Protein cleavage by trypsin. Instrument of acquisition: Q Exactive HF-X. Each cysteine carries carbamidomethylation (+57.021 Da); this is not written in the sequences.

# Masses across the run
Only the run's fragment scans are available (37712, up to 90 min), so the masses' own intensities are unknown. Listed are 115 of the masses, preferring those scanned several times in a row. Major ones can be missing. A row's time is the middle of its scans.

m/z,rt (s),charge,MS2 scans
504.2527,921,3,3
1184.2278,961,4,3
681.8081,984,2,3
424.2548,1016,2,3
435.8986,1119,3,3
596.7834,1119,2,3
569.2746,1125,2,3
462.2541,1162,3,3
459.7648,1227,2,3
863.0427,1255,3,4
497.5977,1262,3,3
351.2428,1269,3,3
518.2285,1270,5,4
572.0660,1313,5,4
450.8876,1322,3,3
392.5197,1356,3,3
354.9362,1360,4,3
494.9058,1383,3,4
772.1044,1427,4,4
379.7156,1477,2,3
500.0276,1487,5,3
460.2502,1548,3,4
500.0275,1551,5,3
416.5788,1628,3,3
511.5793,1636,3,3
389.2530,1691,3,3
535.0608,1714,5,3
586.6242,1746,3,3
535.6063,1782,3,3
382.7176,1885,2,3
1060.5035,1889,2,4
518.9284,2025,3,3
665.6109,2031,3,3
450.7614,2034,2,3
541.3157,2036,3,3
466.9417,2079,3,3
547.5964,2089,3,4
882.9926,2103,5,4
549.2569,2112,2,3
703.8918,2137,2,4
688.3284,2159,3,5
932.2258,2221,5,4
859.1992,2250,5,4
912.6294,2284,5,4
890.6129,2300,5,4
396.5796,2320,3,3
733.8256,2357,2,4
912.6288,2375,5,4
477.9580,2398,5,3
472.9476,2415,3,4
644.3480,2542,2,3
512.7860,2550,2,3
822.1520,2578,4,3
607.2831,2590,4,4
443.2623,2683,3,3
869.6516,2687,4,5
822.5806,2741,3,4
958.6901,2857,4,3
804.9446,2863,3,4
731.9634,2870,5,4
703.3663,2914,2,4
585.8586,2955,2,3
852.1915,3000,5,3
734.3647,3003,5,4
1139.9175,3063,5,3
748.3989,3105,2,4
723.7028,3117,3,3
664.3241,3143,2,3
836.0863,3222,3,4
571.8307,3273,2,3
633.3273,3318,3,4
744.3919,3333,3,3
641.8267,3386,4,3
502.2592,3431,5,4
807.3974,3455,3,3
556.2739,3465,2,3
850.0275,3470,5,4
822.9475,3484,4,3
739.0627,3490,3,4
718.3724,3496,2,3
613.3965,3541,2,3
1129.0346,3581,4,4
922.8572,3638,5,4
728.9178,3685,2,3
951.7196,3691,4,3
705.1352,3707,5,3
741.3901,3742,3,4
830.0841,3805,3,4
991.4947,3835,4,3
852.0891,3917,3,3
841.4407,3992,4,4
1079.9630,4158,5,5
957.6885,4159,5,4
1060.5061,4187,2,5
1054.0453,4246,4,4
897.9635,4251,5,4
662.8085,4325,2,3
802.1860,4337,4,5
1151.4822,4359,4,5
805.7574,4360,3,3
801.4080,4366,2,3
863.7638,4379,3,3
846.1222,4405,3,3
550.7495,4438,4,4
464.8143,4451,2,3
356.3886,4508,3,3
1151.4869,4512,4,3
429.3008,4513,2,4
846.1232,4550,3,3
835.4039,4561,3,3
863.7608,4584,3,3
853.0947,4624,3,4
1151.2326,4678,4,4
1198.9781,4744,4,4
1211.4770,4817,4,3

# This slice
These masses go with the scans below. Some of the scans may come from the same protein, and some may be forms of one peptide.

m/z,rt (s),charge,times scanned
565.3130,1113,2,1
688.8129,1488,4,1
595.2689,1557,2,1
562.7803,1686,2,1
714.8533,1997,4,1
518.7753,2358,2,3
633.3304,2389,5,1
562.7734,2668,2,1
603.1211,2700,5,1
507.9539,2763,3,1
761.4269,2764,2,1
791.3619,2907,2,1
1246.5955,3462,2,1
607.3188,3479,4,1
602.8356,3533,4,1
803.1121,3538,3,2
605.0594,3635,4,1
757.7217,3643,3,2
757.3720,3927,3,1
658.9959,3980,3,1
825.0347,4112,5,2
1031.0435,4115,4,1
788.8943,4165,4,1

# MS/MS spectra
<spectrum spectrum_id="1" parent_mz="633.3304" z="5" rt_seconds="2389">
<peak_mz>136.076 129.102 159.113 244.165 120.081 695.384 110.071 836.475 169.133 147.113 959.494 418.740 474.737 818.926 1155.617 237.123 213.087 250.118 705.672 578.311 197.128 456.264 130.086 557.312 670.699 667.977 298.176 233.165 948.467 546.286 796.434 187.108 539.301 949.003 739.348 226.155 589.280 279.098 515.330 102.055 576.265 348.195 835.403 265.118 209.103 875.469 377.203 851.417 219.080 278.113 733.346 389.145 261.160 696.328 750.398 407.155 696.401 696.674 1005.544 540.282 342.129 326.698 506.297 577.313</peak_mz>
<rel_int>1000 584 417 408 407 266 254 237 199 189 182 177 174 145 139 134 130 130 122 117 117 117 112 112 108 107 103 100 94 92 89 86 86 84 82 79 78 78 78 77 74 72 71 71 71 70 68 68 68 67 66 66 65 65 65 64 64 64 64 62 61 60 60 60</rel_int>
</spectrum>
Peak identities: 147.11 (y1 +K); 695.38 (y6); 348.20 (y6^2+); 796.43 (y7 +T); 959.49 (y8 +Y); 1155.62 (y10 +PV); 578.31 (y10^2+); 750.40 (y13^2+ +TDK); 818.93 (y14^2+ +H); 546.29 (y14^3+); 875.47 (y15^2+ +I); 949.00 (y16^2+ +F); 1005.54 (y17^2+ +L); 670.70 (y17^3+); 456.26 (b4); 557.31 (b5 +T); 835.40 (b7 +YD); 129.10 (y1-H2O); 130.09 (y1-NH3); 539.30 (b5-H2O); 540.28 (b5-NH3); 159.11 (internal SV-CO); 169.13 (internal PV-CO); 187.11 (internal SV); 197.13 (internal PV); 226.16 (internal KP); 233.17 (internal FL-CO); 237.12 (internal TY-CO); 261.16 (internal FL); 265.12 (internal TY); 279.10 (internal YD); 298.18 (internal PVT); 576.27 (internal PVTYD); 110.07 (imm(H)); 120.08 (imm(F)); 136.08 (imm(Y))
Candidates:
1. KMPVTYDNGFLFIHTDKPVYTPHQSVK | 99%

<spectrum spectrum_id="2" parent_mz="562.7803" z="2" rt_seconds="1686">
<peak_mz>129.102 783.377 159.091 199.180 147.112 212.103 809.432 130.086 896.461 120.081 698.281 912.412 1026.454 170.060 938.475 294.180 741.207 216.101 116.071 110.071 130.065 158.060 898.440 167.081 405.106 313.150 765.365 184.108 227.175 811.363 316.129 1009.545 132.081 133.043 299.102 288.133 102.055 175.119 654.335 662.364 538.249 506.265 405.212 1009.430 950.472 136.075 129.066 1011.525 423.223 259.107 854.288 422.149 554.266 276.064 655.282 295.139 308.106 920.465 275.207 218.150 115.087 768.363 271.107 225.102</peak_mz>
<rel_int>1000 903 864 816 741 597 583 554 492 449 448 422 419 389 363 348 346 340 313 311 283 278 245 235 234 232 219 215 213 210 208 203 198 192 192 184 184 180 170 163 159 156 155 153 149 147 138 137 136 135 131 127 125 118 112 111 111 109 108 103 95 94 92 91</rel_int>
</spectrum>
Peak identities: 147.11 (y1 +K); 275.21 (y2 +K); 662.36 (y5 +CNL); 809.43 (y6 +F); 938.48 (y7 +E); 316.13 (b2 +WE); 129.10 (y1-H2O); 130.09 (y1-NH3); 920.47 (y7-H2O); 288.13 (a2); 554.27 (parent-NH3^2+); 422.15 (internal FCN); 102.06 (imm(E)); 120.08 (imm(F)); 133.04 (imm(C(cam))); 159.09 (imm(W))
Candidates:
1. WEFCNLKK | 99%

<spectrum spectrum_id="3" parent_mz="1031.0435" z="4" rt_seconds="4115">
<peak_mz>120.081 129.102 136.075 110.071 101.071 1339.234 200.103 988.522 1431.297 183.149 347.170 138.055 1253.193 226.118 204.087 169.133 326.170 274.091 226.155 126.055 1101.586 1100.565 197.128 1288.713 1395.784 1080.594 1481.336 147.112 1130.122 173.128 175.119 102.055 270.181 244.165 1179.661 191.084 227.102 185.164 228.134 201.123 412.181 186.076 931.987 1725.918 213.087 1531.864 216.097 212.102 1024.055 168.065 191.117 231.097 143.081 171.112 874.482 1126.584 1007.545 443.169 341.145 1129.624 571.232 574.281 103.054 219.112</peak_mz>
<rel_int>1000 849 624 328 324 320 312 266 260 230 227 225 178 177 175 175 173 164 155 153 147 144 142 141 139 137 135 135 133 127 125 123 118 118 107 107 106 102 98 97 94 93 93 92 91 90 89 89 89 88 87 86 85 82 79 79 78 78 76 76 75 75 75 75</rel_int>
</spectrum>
Peak identities: 175.12 (y1 +R); 874.48 (y7); 1100.57 (y9 +PE); 1129.62 (y20^2+); 443.17 (b5-H2O); 191.08 (a2); 101.07 (imm(Q)); 102.06 (imm(E)); 110.07 (imm(H)); 120.08 (imm(F)); 1130.12 (y20^2+ isotope)
Candidates:
1. SMQGGLVGSDETVALTAFVVIALHHGLAVFPEKNSEQLR | 60%

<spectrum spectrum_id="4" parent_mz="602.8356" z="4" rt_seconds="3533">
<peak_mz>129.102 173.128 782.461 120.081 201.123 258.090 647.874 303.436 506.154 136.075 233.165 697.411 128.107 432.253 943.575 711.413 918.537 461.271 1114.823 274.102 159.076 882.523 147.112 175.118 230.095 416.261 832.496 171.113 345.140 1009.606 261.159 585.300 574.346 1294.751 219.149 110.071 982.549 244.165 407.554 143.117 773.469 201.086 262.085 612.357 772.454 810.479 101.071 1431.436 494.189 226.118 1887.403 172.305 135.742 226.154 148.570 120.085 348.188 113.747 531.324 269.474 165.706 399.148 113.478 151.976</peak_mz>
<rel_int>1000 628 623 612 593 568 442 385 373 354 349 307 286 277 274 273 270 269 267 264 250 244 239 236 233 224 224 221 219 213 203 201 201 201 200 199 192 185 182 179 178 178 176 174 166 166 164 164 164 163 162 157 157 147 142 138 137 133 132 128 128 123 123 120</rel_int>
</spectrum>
Peak identities: 147.11 (y1 +K); 348.19 (y3 +NS); 461.27 (y4 +L); 574.35 (y5 +I); 711.41 (y6 +H); 810.48 (y7 +V); 1009.61 (y9 +KA); 612.36 (y11^2+ +VD); 1294.75 (y12 +A); 647.87 (y12^2+); 432.25 (y12^3+); 697.41 (y13^2+ +V); 782.46 (y15^2+ +GL); 882.52 (y17^2+ +TV); 982.55 (y19^2+ +EA); 201.12 (b2 +VT); 129.10 (y1-H2O); 773.47 (y15-H2O^2+); 173.13 (a2); 274.10 (internal TGD); 345.14 (internal TGDA); 110.07 (imm(H))
Candidates:
1. VTGDAEATVGLVAVDKAVHILNSK as its M+1 isotope | 99%

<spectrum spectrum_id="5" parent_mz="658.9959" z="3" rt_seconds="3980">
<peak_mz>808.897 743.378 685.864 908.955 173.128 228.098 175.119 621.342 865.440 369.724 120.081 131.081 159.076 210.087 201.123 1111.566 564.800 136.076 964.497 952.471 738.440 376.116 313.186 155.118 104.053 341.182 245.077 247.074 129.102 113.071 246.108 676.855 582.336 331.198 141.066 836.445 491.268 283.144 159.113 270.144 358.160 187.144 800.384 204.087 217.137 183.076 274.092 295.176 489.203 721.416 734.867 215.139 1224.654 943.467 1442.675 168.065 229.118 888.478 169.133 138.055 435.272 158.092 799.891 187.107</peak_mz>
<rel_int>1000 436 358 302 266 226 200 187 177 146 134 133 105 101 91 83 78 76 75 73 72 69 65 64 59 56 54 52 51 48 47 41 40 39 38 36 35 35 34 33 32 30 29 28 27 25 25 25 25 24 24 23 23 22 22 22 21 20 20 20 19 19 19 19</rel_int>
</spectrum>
Peak identities: 175.12 (y1 +R); 435.27 (y3 +FL); 582.34 (y4 +F); 738.44 (y5 +R); 369.72 (y5^2+); 491.27 (y7^2+ +QD); 564.80 (y8^2+ +F); 621.34 (y9^2+ +L); 685.86 (y10^2+ +E); 743.38 (y11^2+ +D); 808.90 (y12^2+ +M); 865.44 (y13^2+ +I); 908.96 (y14^2+ +S); 952.47 (y15^2+ +S); 159.08 (b2 +AS); 246.11 (b3 +S); 158.09 (y1-NH3); 721.42 (y5-NH3); 836.45 (y6-NH3); 964.50 (y7-NH3); 1111.57 (y8-NH3); 1224.65 (y9-NH3); 676.86 (y10-H2O^2+); 734.87 (y11-NH3^2+); 799.89 (y12-H2O^2+); 800.38 (y12-NH3^2+); 943.47 (y15-H2O^2+); 141.07 (b2-H2O); 228.10 (b3-H2O); 341.18 (b4-H2O); 131.08 (a2); 173.13 (internal SI-CO); 201.12 (internal SI); 245.08 (internal DE); 247.07 (internal MD); 358.16 (internal DEL); 376.12 (internal MDE); 489.20 (internal IMDE); 104.05 (imm(M)); 120.08 (imm(F))
Candidates:
1. ASSIMDELFQDRFFLR | 99%

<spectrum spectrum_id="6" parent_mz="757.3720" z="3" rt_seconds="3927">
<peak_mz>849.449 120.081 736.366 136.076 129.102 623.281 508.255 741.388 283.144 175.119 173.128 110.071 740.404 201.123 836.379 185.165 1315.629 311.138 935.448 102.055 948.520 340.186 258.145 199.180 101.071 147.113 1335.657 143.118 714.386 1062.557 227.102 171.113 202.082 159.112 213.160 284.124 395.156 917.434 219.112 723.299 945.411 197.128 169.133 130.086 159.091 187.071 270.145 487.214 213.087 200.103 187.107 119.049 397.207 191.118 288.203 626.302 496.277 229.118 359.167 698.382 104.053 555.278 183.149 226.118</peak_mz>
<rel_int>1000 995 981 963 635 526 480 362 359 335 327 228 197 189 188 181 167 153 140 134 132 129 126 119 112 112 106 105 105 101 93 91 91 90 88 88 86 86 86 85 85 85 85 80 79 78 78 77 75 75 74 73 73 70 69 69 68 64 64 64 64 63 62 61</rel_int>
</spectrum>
Peak identities: 175.12 (y1 +R); 508.26 (y4 +TTM); 623.28 (y5 +D); 736.37 (y6 +L); 849.45 (y7 +I); 948.52 (y8 +V); 1062.56 (y9 +N); 1335.66 (y12 +ADS); 311.14 (b2 +FY); 723.30 (b6); 836.38 (b7 +L); 935.45 (b8 +V); 917.43 (b8-H2O); 283.14 (a2); 143.12 (internal VA-CO); 171.11 (internal VA); 185.17 (internal LV-CO); 187.07 (internal EG); 201.12 (internal LD-CO); 202.08 (internal SN); 213.16 (internal LV); 227.10 (internal PE); 229.12 (internal LD); 284.12 (internal EGP); 340.19 (internal PEL); 397.21 (internal GPEL); 102.06 (imm(E)); 104.05 (imm(M)); 120.08 (imm(F)); 136.08 (imm(Y))
Candidates:
1. FYEGPELVADSNVILDTTMR | 99%

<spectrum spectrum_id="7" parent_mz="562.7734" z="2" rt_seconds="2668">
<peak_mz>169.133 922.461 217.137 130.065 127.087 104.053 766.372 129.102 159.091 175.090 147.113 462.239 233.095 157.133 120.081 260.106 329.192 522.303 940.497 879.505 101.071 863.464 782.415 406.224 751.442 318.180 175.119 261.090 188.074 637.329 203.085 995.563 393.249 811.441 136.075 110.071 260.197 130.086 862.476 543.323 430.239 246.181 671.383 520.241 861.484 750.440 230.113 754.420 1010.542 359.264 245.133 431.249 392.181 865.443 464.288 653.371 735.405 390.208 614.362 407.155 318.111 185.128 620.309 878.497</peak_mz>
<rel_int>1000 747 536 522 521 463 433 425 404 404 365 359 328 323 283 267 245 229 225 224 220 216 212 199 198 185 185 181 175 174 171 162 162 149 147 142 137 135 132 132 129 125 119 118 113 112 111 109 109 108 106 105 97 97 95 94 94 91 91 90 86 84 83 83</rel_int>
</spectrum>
Peak identities: 175.12 (y1 +R); 522.30 (y4 +FIS); 637.33 (y5 +D); 766.37 (y6 +E); 865.44 (y7 +V); 922.46 (y8 +G); 203.09 (b2 +AM); 260.11 (b3 +G); 620.31 (y5-NH3); 175.09 (a2); 104.05 (imm(M)); 120.08 (imm(F))
Candidates:
1. AMGVEDFISR | 99%

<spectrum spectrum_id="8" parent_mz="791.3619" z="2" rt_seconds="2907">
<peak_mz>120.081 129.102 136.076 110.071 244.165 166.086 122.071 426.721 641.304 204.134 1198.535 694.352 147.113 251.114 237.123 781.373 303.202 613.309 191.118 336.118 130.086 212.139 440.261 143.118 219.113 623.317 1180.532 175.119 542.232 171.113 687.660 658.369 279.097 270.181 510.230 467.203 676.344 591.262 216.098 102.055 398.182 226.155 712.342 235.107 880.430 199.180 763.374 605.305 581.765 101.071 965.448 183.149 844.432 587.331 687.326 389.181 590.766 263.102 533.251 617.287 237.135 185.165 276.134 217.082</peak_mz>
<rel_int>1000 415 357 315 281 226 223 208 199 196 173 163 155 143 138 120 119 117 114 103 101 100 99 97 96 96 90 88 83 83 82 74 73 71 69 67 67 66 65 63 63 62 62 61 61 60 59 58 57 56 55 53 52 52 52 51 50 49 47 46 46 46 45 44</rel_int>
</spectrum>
Peak identities: 166.09 (y1 +F); 237.12 (y2 +A); 510.23 (b5); 623.32 (b6 +L); 694.35 (b7 +A); 1198.54 (b12); 219.11 (y2-H2O); 605.31 (b6-H2O); 676.34 (b7-H2O); 763.37 (b8-H2O); 533.25 (b11-H2O^2+); 1180.53 (b12-H2O); 590.77 (b12-H2O^2+); 591.26 (b12-NH3^2+); 110.07 (imm(H)); 120.08 (imm(F))
Candidates:
1. VDGHTLASSNTDFAF | 99%

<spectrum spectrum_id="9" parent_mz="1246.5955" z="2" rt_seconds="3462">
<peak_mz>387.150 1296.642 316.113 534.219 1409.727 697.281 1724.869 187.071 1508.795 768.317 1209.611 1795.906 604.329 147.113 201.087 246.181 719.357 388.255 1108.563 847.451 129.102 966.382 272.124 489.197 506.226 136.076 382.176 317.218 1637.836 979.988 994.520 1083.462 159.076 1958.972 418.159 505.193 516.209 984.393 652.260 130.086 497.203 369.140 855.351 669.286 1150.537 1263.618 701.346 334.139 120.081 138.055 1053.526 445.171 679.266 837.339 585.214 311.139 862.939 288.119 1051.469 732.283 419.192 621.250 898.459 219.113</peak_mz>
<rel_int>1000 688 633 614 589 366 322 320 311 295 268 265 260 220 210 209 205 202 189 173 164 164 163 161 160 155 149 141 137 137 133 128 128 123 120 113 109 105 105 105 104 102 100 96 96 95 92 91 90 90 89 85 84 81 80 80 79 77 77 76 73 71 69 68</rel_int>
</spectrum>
Peak identities: 147.11 (y1 +K); 246.18 (y2 +V); 317.22 (y3 +A); 388.26 (y4 +A); 604.33 (y6 +SE); 719.36 (y7 +D); 847.45 (y8 +K); 994.52 (y9 +F); 1108.56 (y10 +N); 1209.61 (y11 +T); 1296.64 (y12 +S); 1409.73 (y13 +L); 1508.80 (y14 +V); 1637.84 (y15 +E); 1724.87 (y16 +S); 862.94 (y16^2+); 1795.91 (y17 +A); 898.46 (y17^2+); 1958.97 (y18 +Y); 979.99 (y18^2+); 1053.53 (y19^2+ +F); 187.07 (b2 +DA); 316.11 (b3 +E); 387.15 (b4 +A); 534.22 (b5 +F); 697.28 (b6 +Y); 768.32 (b7 +A); 855.35 (b8 +S); 984.39 (b9 +E); 1083.46 (b10 +V); 129.10 (y1-H2O); 130.09 (y1-NH3); 701.35 (y7-H2O); 369.14 (b4-H2O); 516.21 (b5-H2O); 679.27 (b6-H2O); 837.34 (b8-H2O); 966.38 (b9-H2O); 159.08 (a2); 288.12 (a3); 506.23 (a5); 669.29 (a6); 201.09 (internal AE); 219.11 (internal AF); 272.12 (internal AEA); 311.14 (internal FY); 382.18 (internal AFY); 419.19 (internal AEAF); 120.08 (imm(F)); 136.08 (imm(Y))
Candidates:
1. DAEAFYASEVLSTNFKDSEAAVK | 99%

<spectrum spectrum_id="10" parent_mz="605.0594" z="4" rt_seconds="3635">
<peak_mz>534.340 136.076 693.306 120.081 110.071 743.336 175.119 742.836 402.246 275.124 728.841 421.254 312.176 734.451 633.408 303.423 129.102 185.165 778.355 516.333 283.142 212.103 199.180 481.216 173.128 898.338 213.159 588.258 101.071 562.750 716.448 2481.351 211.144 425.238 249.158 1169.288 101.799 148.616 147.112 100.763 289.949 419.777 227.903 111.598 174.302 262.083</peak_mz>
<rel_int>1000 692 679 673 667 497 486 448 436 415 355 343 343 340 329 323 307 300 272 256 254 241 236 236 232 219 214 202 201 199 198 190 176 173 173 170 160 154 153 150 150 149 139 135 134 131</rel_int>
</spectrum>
Peak identities: 175.12 (y1 +R); 421.25 (y3 +VF); 534.34 (y4 +L); 633.41 (y5 +V); 734.45 (y6 +T); 275.12 (b2 +HH); 481.22 (b8^2+); 562.75 (b9^2+ +Y); 693.31 (b12^2+ +FGG); 742.84 (b13^2+ +V); 778.36 (b14^2+ +A); 716.45 (y6-H2O); 185.17 (internal VL-CO); 213.16 (internal VL); 101.07 (imm(Q)); 110.07 (imm(H)); 120.08 (imm(F)); 136.08 (imm(Y)); 743.34 (b13^2+ isotope)
Candidates:
1. HHSDFLSHYFGGVAQTVLVFR | 99%

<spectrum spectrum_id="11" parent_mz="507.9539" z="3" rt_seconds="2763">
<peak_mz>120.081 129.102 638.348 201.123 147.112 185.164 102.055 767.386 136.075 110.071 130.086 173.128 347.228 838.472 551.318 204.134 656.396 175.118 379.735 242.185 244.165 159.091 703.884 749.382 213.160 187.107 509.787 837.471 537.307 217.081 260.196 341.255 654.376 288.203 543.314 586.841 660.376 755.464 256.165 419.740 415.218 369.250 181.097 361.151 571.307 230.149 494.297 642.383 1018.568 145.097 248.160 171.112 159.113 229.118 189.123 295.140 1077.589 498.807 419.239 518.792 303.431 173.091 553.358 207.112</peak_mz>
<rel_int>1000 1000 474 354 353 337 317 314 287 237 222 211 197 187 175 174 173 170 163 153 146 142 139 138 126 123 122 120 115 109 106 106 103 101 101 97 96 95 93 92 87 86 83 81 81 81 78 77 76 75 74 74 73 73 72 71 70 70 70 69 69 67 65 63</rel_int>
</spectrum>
Peak identities: 147.11 (y1 +K); 260.20 (y2 +L); 347.23 (y3 +S); 494.30 (y4 +F); 551.32 (y5 +G); 638.35 (y6 +S); 767.39 (y7 +E); 242.19 (b2 +IK); 341.26 (b3 +V); 656.40 (b6 +LSD); 755.46 (b7 +V); 129.10 (y1-H2O); 130.09 (y1-NH3); 749.38 (y7-H2O); 415.22 (internal VLSD); 102.06 (imm(E)); 120.08 (imm(F))
Candidates:
1. IKVLSDVESGFSLK | 99%

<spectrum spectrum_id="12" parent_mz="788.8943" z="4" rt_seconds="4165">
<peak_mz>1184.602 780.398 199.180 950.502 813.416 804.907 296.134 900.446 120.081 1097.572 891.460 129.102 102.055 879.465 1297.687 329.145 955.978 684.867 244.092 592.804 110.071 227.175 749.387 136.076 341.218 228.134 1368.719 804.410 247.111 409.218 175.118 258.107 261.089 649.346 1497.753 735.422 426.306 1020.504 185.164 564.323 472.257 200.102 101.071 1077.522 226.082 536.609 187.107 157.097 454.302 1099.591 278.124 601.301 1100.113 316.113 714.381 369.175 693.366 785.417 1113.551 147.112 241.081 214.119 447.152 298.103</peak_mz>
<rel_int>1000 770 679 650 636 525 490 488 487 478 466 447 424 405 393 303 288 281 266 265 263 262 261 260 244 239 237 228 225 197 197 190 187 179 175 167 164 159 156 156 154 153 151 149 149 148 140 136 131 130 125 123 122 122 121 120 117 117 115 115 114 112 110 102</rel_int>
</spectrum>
Peak identities: 175.12 (y1 +R); 564.32 (y4 +FNK); 693.37 (y5 +E); 780.40 (y6 +S); 879.47 (y7 +V); 950.50 (y8 +A); 1097.57 (y9 +F); 1184.60 (y10 +S); 592.80 (y10^2+); 1297.69 (y11 +L); 649.35 (y11^2+); 1368.72 (y12 +A); 684.87 (y12^2+); 1497.75 (y13 +E); 749.39 (y13^2+); 813.42 (y14^2+ +Q); 891.46 (y16^2+ +GV); 955.98 (y17^2+ +E); 1020.50 (y18^2+ +E); 1077.52 (y19^2+ +N); 227.18 (b2 +LL); 341.22 (b4 +GG); 454.30 (b5 +L); 714.38 (b7 +ME); 785.42 (b8 +A); 900.45 (b9 +D); 1113.55 (b11 +VN); 804.41 (y14-H2O^2+); 804.91 (y14-NH3^2+); 199.18 (a2); 426.31 (a5); 129.10 (internal GV-CO); 157.10 (internal GV); 187.11 (internal VS); 214.12 (internal VN); 226.08 (internal NE-H2O); 228.13 (internal VQ); 244.09 (internal NE); 258.11 (internal QE); 261.09 (internal ME); 298.10 (internal EAD-H2O); 316.11 (internal EAD); 329.15 (internal DVN); 447.15 (internal MEAD); 101.07 (imm(Q)); 102.06 (imm(E)); 120.08 (imm(F))
Candidates:
1. LLGGLMEADVNEEGVQEALSFAVSEFNKR | 99%

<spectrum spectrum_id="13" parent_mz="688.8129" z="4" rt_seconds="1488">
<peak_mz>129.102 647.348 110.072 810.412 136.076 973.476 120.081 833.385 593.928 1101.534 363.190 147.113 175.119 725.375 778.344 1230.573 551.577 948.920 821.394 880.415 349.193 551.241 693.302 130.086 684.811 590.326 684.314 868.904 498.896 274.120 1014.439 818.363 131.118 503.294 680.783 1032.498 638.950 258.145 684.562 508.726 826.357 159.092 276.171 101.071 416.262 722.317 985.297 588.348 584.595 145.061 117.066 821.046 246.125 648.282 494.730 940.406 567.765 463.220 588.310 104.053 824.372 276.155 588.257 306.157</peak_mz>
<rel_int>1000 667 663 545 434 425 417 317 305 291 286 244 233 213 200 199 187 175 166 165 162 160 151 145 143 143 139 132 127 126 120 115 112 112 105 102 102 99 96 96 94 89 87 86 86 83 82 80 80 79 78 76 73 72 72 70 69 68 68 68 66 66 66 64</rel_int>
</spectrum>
Peak identities: 175.12 (y1 +R); 416.26 (y4 +GAL); 503.29 (y5 +S); 590.33 (y6 +S); 647.35 (y7 +G); 810.41 (y8 +Y); 973.48 (y9 +Y); 1101.53 (y10 +Q); 1230.57 (y11 +E); 833.39 (y15^2+); 868.90 (y16^2+ +A); 948.92 (y17^2+ +C); 1014.44 (y18^2+ +M); 722.32 (y19^3+ +H); 778.34 (y21^3+ +PA); 821.05 (y22^3+ +K); 145.06 (b2 +GS); 588.31 (b6); 725.38 (b7 +H); 363.19 (b7^2+); 508.73 (b9^2+ +MC); 693.30 (b13^2+); 826.36 (b15^2+ +HE); 551.24 (b15^3+); 593.93 (b16^3+ +Q); 648.28 (b17^3+ +Y); 824.37 (y15-H2O^2+); 940.41 (y17-NH3^2+); 274.12 (b3-H2O); 117.07 (a2); 684.56 (parent-NH3^4+); 276.17 (internal FK); 306.16 (internal PAH); 101.07 (imm(Q)); 104.05 (imm(M)); 110.07 (imm(H)); 120.08 (imm(F)); 136.08 (imm(Y)); 551.58 (b15^3+ isotope); 684.81 (parent-NH3^4+ isotope)
Candidates:
1. GSFKPAHMCAPNSHEQYYGSSGALR | 99%

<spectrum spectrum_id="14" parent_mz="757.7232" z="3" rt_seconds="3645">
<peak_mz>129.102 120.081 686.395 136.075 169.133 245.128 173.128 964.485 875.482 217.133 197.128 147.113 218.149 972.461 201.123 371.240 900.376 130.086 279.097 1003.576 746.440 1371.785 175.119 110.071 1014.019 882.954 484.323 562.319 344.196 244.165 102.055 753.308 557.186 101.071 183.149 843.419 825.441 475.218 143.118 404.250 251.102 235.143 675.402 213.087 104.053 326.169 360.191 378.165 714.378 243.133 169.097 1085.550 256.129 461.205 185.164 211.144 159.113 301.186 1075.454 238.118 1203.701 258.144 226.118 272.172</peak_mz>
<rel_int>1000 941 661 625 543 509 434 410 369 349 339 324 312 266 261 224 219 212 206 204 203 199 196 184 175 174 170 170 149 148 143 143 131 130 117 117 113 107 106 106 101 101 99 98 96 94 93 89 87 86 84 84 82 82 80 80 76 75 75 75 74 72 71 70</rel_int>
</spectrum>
Peak identities: 147.11 (y1 +K); 218.15 (y2 +A); 159.11 (y3^2+ +V); 404.25 (y4 +S); 562.32 (y6 +SA); 675.40 (y7 +L); 746.44 (y8 +A); 875.48 (y9 +E); 1003.58 (y10 +K); 1203.70 (y12 +SL); 1371.79 (y14 +PA); 686.40 (y14^2+); 825.44 (y16^2+ +YD); 882.95 (y17^2+ +D); 964.49 (y18^2+ +Y); 1014.02 (y19^2+ +V); 245.13 (b2 +FP); 344.20 (b3 +V); 900.38 (b7); 129.10 (y1-H2O); 130.09 (y1-NH3); 201.12 (y2-NH3); 217.13 (a2); 169.10 (internal PA); 169.13 (internal PV-CO); 197.13 (internal PV); 213.09 (internal DP); 238.12 (internal PAS-H2O); 251.10 (internal YD-CO); 256.13 (internal PAS); 258.14 (internal KE); 279.10 (internal YD); 360.19 (internal PVY); 378.17 (internal VYD); 475.22 (internal PVYD); 557.19 (internal YDYD); 753.31 (internal PVYDYD); 102.06 (imm(E)); 120.08 (imm(F)); 136.08 (imm(Y))
Candidates:
1. FPVYDYDPASLKEALSASVAK | 99%

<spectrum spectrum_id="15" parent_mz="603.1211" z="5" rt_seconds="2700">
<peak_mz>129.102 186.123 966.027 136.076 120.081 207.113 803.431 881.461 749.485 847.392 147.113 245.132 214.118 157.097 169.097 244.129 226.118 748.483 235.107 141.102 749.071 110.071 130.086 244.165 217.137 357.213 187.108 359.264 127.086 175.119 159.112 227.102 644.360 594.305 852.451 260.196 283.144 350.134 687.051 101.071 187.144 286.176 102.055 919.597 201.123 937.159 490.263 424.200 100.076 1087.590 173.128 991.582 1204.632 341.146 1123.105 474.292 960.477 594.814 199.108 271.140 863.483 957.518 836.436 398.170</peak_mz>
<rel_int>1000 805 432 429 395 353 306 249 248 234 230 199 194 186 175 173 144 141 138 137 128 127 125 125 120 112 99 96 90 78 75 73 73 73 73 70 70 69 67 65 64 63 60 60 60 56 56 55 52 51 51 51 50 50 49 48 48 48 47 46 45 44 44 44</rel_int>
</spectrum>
Peak identities: 147.11 (y1 +K); 260.20 (y2 +I); 359.26 (y3 +V); 474.29 (y4 +D); 863.48 (y7 +EFL); 991.58 (y8 +K); 966.03 (y16^2+); 644.36 (y16^3+); 687.05 (y17^3+ +K); 1087.59 (y18^2+ +D); 1123.11 (y19^2+ +A); 749.07 (y19^3+); 1204.63 (y20^2+ +Y); 852.45 (y21^3+ +F); 881.46 (y22^3+ +S); 214.12 (b2 +NV); 271.14 (b3 +G); 129.10 (y1-H2O); 130.09 (y1-NH3); 957.52 (y16-NH3^2+); 186.12 (a2); 157.10 (internal VG); 159.11 (internal VS-CO); 169.10 (internal VS-H2O); 173.13 (internal VT-CO); 187.11 (internal VS); 199.11 (internal PE-CO); 201.12 (internal VT); 207.11 (internal SF-CO); 227.10 (internal PE); 235.11 (internal SF); 244.13 (internal DK); 350.13 (internal YAD); 398.17 (internal SFY); 101.07 (imm(Q)); 102.06 (imm(E)); 120.08 (imm(F)); 136.08 (imm(Y))
Candidates:
1. NVGVSFYADKPEVTQEQKKEFLDVIK | 99%

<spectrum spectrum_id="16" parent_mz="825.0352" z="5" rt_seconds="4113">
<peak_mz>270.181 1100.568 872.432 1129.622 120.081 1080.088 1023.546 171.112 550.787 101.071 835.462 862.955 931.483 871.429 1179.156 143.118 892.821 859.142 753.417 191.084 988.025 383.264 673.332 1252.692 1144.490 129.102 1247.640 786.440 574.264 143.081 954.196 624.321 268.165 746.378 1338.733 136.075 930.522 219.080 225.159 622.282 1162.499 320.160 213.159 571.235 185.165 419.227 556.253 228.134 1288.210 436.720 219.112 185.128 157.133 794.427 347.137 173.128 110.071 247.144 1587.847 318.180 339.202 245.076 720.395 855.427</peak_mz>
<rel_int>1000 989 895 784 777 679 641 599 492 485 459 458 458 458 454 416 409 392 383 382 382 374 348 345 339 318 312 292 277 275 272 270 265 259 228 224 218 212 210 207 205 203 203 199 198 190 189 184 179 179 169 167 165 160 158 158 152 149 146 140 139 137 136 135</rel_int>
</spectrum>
Peak identities: 746.38 (y6); 1100.57 (y9 +PEK); 550.79 (y9^2+); 1247.64 (y10 +F); 624.32 (y10^2+); 1587.85 (y14); 794.43 (y14^2+); 862.96 (y15^2+ +H); 931.48 (y16^2+ +H); 988.03 (y17^2+ +L); 1023.55 (y18^2+ +A); 1080.09 (y19^2+ +I); 720.40 (y19^3+); 1129.62 (y20^2+ +V); 753.42 (y20^3+); 1179.16 (y21^2+ +V); 786.44 (y21^3+); 1252.69 (y22^2+ +F); 835.46 (y22^3+); 1288.21 (y23^2+ +A); 859.14 (y23^3+); 1338.73 (y24^2+ +T); 892.82 (y24^3+); 930.52 (y25^3+ +L); 954.20 (y26^3+ +A); 219.08 (b2 +SM); 347.14 (b3 +Q); 574.26 (b6 +GGL); 673.33 (b7 +V); 1162.50 (b12); 556.25 (b6-H2O); 1144.49 (b12-H2O); 191.08 (a2); 143.12 (internal GL-CO); 157.13 (internal AL-CO); 171.11 (internal GL); 185.13 (internal AL); 185.17 (internal LV-CO); 213.16 (internal LV); 219.11 (internal AF); 228.13 (internal GGL); 245.08 (internal DE); 247.14 (internal FV); 270.18 (internal GLV); 318.18 (internal AFV); 320.16 (internal TAF); 383.26 (internal VVIA); 419.23 (internal TAFV); 101.07 (imm(Q)); 110.07 (imm(H)); 120.08 (imm(F))
Candidates:
1. SMQGGLVGSDETVALTAFVVIALHHGLAVFPEKNSEQLR | 99%

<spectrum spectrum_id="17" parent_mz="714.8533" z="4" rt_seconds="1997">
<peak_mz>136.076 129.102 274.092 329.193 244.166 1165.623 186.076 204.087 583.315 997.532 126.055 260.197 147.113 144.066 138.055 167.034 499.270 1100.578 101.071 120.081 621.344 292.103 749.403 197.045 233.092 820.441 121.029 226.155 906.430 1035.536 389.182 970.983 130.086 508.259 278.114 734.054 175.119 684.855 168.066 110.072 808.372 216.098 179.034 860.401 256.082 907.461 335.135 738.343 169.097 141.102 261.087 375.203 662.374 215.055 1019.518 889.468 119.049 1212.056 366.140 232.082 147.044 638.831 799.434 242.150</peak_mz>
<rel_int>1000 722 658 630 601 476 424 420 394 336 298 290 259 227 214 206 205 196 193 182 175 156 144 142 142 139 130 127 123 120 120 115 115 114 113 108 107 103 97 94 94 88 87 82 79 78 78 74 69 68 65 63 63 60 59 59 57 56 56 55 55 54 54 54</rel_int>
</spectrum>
Peak identities: 147.11 (y1 +K); 260.20 (y2 +I); 662.37 (y6); 799.43 (y7 +H); 997.53 (y9 +PT); 499.27 (y9^2+); 1165.62 (y11 +PA); 583.32 (y11^2+); 508.26 (b4); 621.34 (b5 +L); 749.40 (b6 +Q); 375.20 (b6^2+); 820.44 (b7 +A); 1035.54 (b9 +SQ); 970.98 (b18^2+); 129.10 (y1-H2O); 130.09 (y1-NH3); 638.83 (y12-NH3^2+); 889.47 (b8-H2O); 138.06 (HexNAc fragment); 144.07 (HexNAc fragment); 168.07 (HexNAc-2H2O); 186.08 (HexNAc-H2O); 204.09 (HexNAc); 274.09 (NeuAc-H2O); 292.10 (NeuAc); 366.14 (HexHexNAc); 734.05 (Y0^3+); 1100.58 (Y0^2+); 141.10 (internal PA-CO); 169.10 (internal PA); 216.10 (internal SQ); 242.15 (internal LQ); 101.07 (imm(Q)); 110.07 (imm(H)); 120.08 (imm(F))
Candidates:
1. KTFMLQASQPAPTHSSLDIK, carrying O-linked sugar of composition HexNAc1Hex1NeuAc1 (+656.228 Da) at an undetermined site | 90%

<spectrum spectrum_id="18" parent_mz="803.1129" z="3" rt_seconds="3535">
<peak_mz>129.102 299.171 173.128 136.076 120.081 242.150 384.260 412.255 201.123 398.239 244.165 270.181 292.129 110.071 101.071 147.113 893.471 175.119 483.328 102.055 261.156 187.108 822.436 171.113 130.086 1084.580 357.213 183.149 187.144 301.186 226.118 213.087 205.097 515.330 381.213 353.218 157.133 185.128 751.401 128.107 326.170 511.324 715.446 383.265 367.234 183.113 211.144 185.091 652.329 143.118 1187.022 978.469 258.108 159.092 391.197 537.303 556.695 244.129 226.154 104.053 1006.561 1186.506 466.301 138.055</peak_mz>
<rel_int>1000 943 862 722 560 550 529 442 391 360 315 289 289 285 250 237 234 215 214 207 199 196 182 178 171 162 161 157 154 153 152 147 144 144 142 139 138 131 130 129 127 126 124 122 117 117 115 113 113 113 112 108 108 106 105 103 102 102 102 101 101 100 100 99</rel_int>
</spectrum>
Peak identities: 147.11 (y1 +K); 201.12 (b2 +VT); 129.10 (y1-H2O); 130.09 (y1-NH3); 183.11 (b2-H2O); 173.13 (a2); 102.06 (imm(E)); 110.07 (imm(H))
Candidates:
1. VTGDAEATVGLVAVDKAVHILNSK | 60%

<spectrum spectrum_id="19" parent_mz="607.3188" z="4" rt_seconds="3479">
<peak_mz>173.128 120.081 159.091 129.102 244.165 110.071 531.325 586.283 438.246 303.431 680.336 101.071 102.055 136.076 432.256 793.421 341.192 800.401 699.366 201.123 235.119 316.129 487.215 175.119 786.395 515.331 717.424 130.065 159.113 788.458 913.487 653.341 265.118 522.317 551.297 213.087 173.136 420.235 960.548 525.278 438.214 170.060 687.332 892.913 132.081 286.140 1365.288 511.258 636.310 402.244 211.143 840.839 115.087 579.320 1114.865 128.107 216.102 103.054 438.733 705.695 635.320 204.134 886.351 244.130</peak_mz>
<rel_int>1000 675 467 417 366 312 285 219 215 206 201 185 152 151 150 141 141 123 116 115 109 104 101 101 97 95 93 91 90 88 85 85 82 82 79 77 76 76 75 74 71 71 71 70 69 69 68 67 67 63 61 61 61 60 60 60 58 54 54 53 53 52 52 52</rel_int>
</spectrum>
Peak identities: 175.12 (y1 +R); 432.26 (y4 +SVA); 531.33 (y5 +V); 717.42 (y7 +SV); 788.46 (y8 +A); 960.55 (y10 +TA); 438.21 (b4); 551.30 (b5 +L); 680.34 (b6 +E); 793.42 (b7 +L); 438.73 (b8-H2O^2+); 101.07 (imm(Q)); 102.06 (imm(E)); 110.07 (imm(H))
Candidates:
1. HQATLELTESGVEATAASVVSVAR | 90%

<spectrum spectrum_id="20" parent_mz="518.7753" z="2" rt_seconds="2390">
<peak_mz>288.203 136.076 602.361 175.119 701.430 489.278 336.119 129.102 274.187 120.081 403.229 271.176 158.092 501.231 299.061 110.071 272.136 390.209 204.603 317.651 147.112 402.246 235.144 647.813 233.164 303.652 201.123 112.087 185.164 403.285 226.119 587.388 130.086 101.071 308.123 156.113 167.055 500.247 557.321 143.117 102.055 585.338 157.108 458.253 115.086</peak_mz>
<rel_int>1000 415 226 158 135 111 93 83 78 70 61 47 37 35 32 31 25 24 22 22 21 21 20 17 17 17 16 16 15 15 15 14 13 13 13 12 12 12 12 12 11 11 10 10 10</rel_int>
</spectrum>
Peak identities: 175.12 (y1 +R); 402.25 (y3 +LN); 489.28 (y4 +S); 602.36 (y5 +L); 701.43 (y6 +V); 336.12 (b3 +DGY); 157.11 (y1-H2O); 158.09 (y1-NH3); 272.14 (y2-NH3); 585.34 (y5-NH3); 308.12 (a3); 201.12 (internal LS); 112.09 (imm(R-NH3)); 136.08 (imm(Y))
Candidates:
1. DGYVLSLNR | 99%

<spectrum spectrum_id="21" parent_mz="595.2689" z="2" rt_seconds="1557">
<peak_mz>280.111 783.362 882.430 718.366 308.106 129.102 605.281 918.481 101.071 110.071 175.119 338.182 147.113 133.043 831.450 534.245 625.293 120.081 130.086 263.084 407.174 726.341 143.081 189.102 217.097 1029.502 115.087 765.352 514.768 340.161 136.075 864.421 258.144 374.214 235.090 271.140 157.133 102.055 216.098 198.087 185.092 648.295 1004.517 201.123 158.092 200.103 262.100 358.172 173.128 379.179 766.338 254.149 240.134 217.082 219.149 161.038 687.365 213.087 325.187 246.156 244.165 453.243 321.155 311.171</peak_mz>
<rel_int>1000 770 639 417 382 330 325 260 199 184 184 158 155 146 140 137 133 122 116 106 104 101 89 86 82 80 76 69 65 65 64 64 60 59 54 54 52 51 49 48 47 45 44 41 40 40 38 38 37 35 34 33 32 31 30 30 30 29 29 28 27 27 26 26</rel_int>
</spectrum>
Peak identities: 175.12 (y1 +R); 338.18 (y2 +Y); 625.29 (y5 +GTE); 726.34 (y6 +T); 783.36 (y7 +G); 882.43 (y8 +V); 1029.50 (y9 +F); 308.11 (b2 +CF); 407.17 (b3 +V); 158.09 (y1-NH3); 321.16 (y2-NH3); 765.35 (y7-H2O); 766.34 (y7-NH3); 864.42 (y8-H2O); 133.04 (a1); 280.11 (a2); 379.18 (a3); 198.09 (internal GTG-H2O); 216.10 (internal GTG); 240.13 (internal VGT-H2O); 258.14 (internal VGT); 102.06 (imm(E)); 120.08 (imm(F)); 136.08 (imm(Y))
Candidates:
1. CFVGTGTEYR | 99%

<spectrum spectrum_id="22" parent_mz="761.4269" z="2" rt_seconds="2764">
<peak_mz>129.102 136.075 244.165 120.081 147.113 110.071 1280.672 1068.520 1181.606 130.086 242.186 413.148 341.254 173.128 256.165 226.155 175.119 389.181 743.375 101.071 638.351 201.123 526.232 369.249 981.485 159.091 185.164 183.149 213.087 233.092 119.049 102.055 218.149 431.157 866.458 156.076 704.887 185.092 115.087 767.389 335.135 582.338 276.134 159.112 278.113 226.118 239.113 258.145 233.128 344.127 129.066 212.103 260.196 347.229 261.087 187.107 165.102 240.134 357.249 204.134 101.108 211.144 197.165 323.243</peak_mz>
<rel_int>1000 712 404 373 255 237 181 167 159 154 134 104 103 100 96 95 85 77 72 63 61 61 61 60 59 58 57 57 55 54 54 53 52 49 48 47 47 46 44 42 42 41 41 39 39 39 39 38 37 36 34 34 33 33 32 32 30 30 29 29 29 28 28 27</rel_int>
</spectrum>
The same neutral mass as scan 11, at another charge and at about the same time. Recurring here: scan 11's b2, b3, y1, y2, y3, y6 and y7.
Peak identities: 147.11 (y1 +K); 260.20 (y2 +L); 347.23 (y3 +S); 638.35 (y6 +SGF); 767.39 (y7 +E); 866.46 (y8 +V); 981.49 (y9 +D); 1068.52 (y10 +S); 1181.61 (y11 +L); 1280.67 (y12 +V); 704.89 (y13^2+ +K); 242.19 (b2 +IK); 341.25 (b3 +V); 129.10 (y1-H2O); 130.09 (y1-NH3); 323.24 (b3-H2O); 101.11 (imm(K)); 102.06 (imm(E)); 120.08 (imm(F))
Candidates:
1. IKVLSDVESGFSLK | 99%

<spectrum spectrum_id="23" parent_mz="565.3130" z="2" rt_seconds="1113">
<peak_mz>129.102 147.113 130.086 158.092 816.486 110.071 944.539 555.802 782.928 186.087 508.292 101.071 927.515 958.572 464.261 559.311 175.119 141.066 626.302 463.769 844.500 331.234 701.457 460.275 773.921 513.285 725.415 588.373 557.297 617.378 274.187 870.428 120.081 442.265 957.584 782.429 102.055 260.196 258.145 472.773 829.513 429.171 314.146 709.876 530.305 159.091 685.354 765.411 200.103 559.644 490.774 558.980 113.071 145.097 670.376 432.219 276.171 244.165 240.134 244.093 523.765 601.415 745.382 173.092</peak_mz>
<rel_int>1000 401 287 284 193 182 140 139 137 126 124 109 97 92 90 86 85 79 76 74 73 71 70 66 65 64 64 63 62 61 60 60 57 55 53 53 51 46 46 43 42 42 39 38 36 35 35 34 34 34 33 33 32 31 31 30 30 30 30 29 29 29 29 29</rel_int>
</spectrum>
Peak identities: 147.11 (y1 +K); 260.20 (y2 +I); 331.23 (y3 +A); 460.28 (y4 +E); 588.37 (y5 +K); 701.46 (y6 +L); 816.49 (y7 +D); 944.54 (y8 +Q); 472.77 (y8^2+); 508.29 (y9^2+ +A); 186.09 (b2 +NA); 314.15 (b3 +Q); 429.17 (b4 +D); 870.43 (b8); 129.10 (y1-H2O); 130.09 (y1-NH3); 442.27 (y4-H2O); 927.52 (y8-NH3); 463.77 (y8-H2O^2+); 464.26 (y8-NH3^2+); 158.09 (a2); 200.10 (internal AQ); 240.13 (internal KE-H2O); 244.09 (internal QD); 258.15 (internal KE); 101.07 (imm(Q)); 102.06 (imm(E))
Candidates:
1. NAQDLKEAIK | 99%

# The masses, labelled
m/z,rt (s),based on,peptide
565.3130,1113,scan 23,NAQDLKEAIK
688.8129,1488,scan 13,GSFKPAHMCAPNSHEQYYGSSGALR
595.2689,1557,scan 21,CFVGTGTEYR
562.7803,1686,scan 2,WEFCNLKK
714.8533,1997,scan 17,"KTFMLQASQPAPTHSSLDIK plus O-linked sugar of composition HexNAc1Hex1NeuAc1 (+656.228 Da), site not determined"
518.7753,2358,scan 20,DGYVLSLNR
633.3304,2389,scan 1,KMPVTYDNGFLFIHTDKPVYTPHQSVK
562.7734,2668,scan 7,AMGVEDFISR
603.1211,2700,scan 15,NVGVSFYADKPEVTQEQKKEFLDVIK
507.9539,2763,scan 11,IKVLSDVESGFSLK
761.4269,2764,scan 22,IKVLSDVESGFSLK
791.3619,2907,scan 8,VDGHTLASSNTDFAF
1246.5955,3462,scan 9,DAEAFYASEVLSTNFKDSEAAVK
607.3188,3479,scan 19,HQATLELTESGVEATAASVVSVAR
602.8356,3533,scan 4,VTGDAEATVGLVAVDKAVHILNSK as its M+1 isotope
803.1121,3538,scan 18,VTGDAEATVGLVAVDKAVHILNSK (uncertain)
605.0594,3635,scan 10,HHSDFLSHYFGGVAQTVLVFR
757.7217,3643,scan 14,FPVYDYDPASLKEALSASVAK
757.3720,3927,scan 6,FYEGPELVADSNVILDTTMR
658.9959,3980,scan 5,ASSIMDELFQDRFFLR
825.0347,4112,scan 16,SMQGGLVGSDETVALTAFVVIALHHGLAVFPEKNSEQLR
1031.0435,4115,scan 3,SMQGGLVGSDETVALTAFVVIALHHGLAVFPEKNSEQLR (uncertain)
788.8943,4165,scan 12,LLGGLMEADVNEEGVQEALSFAVSEFNKR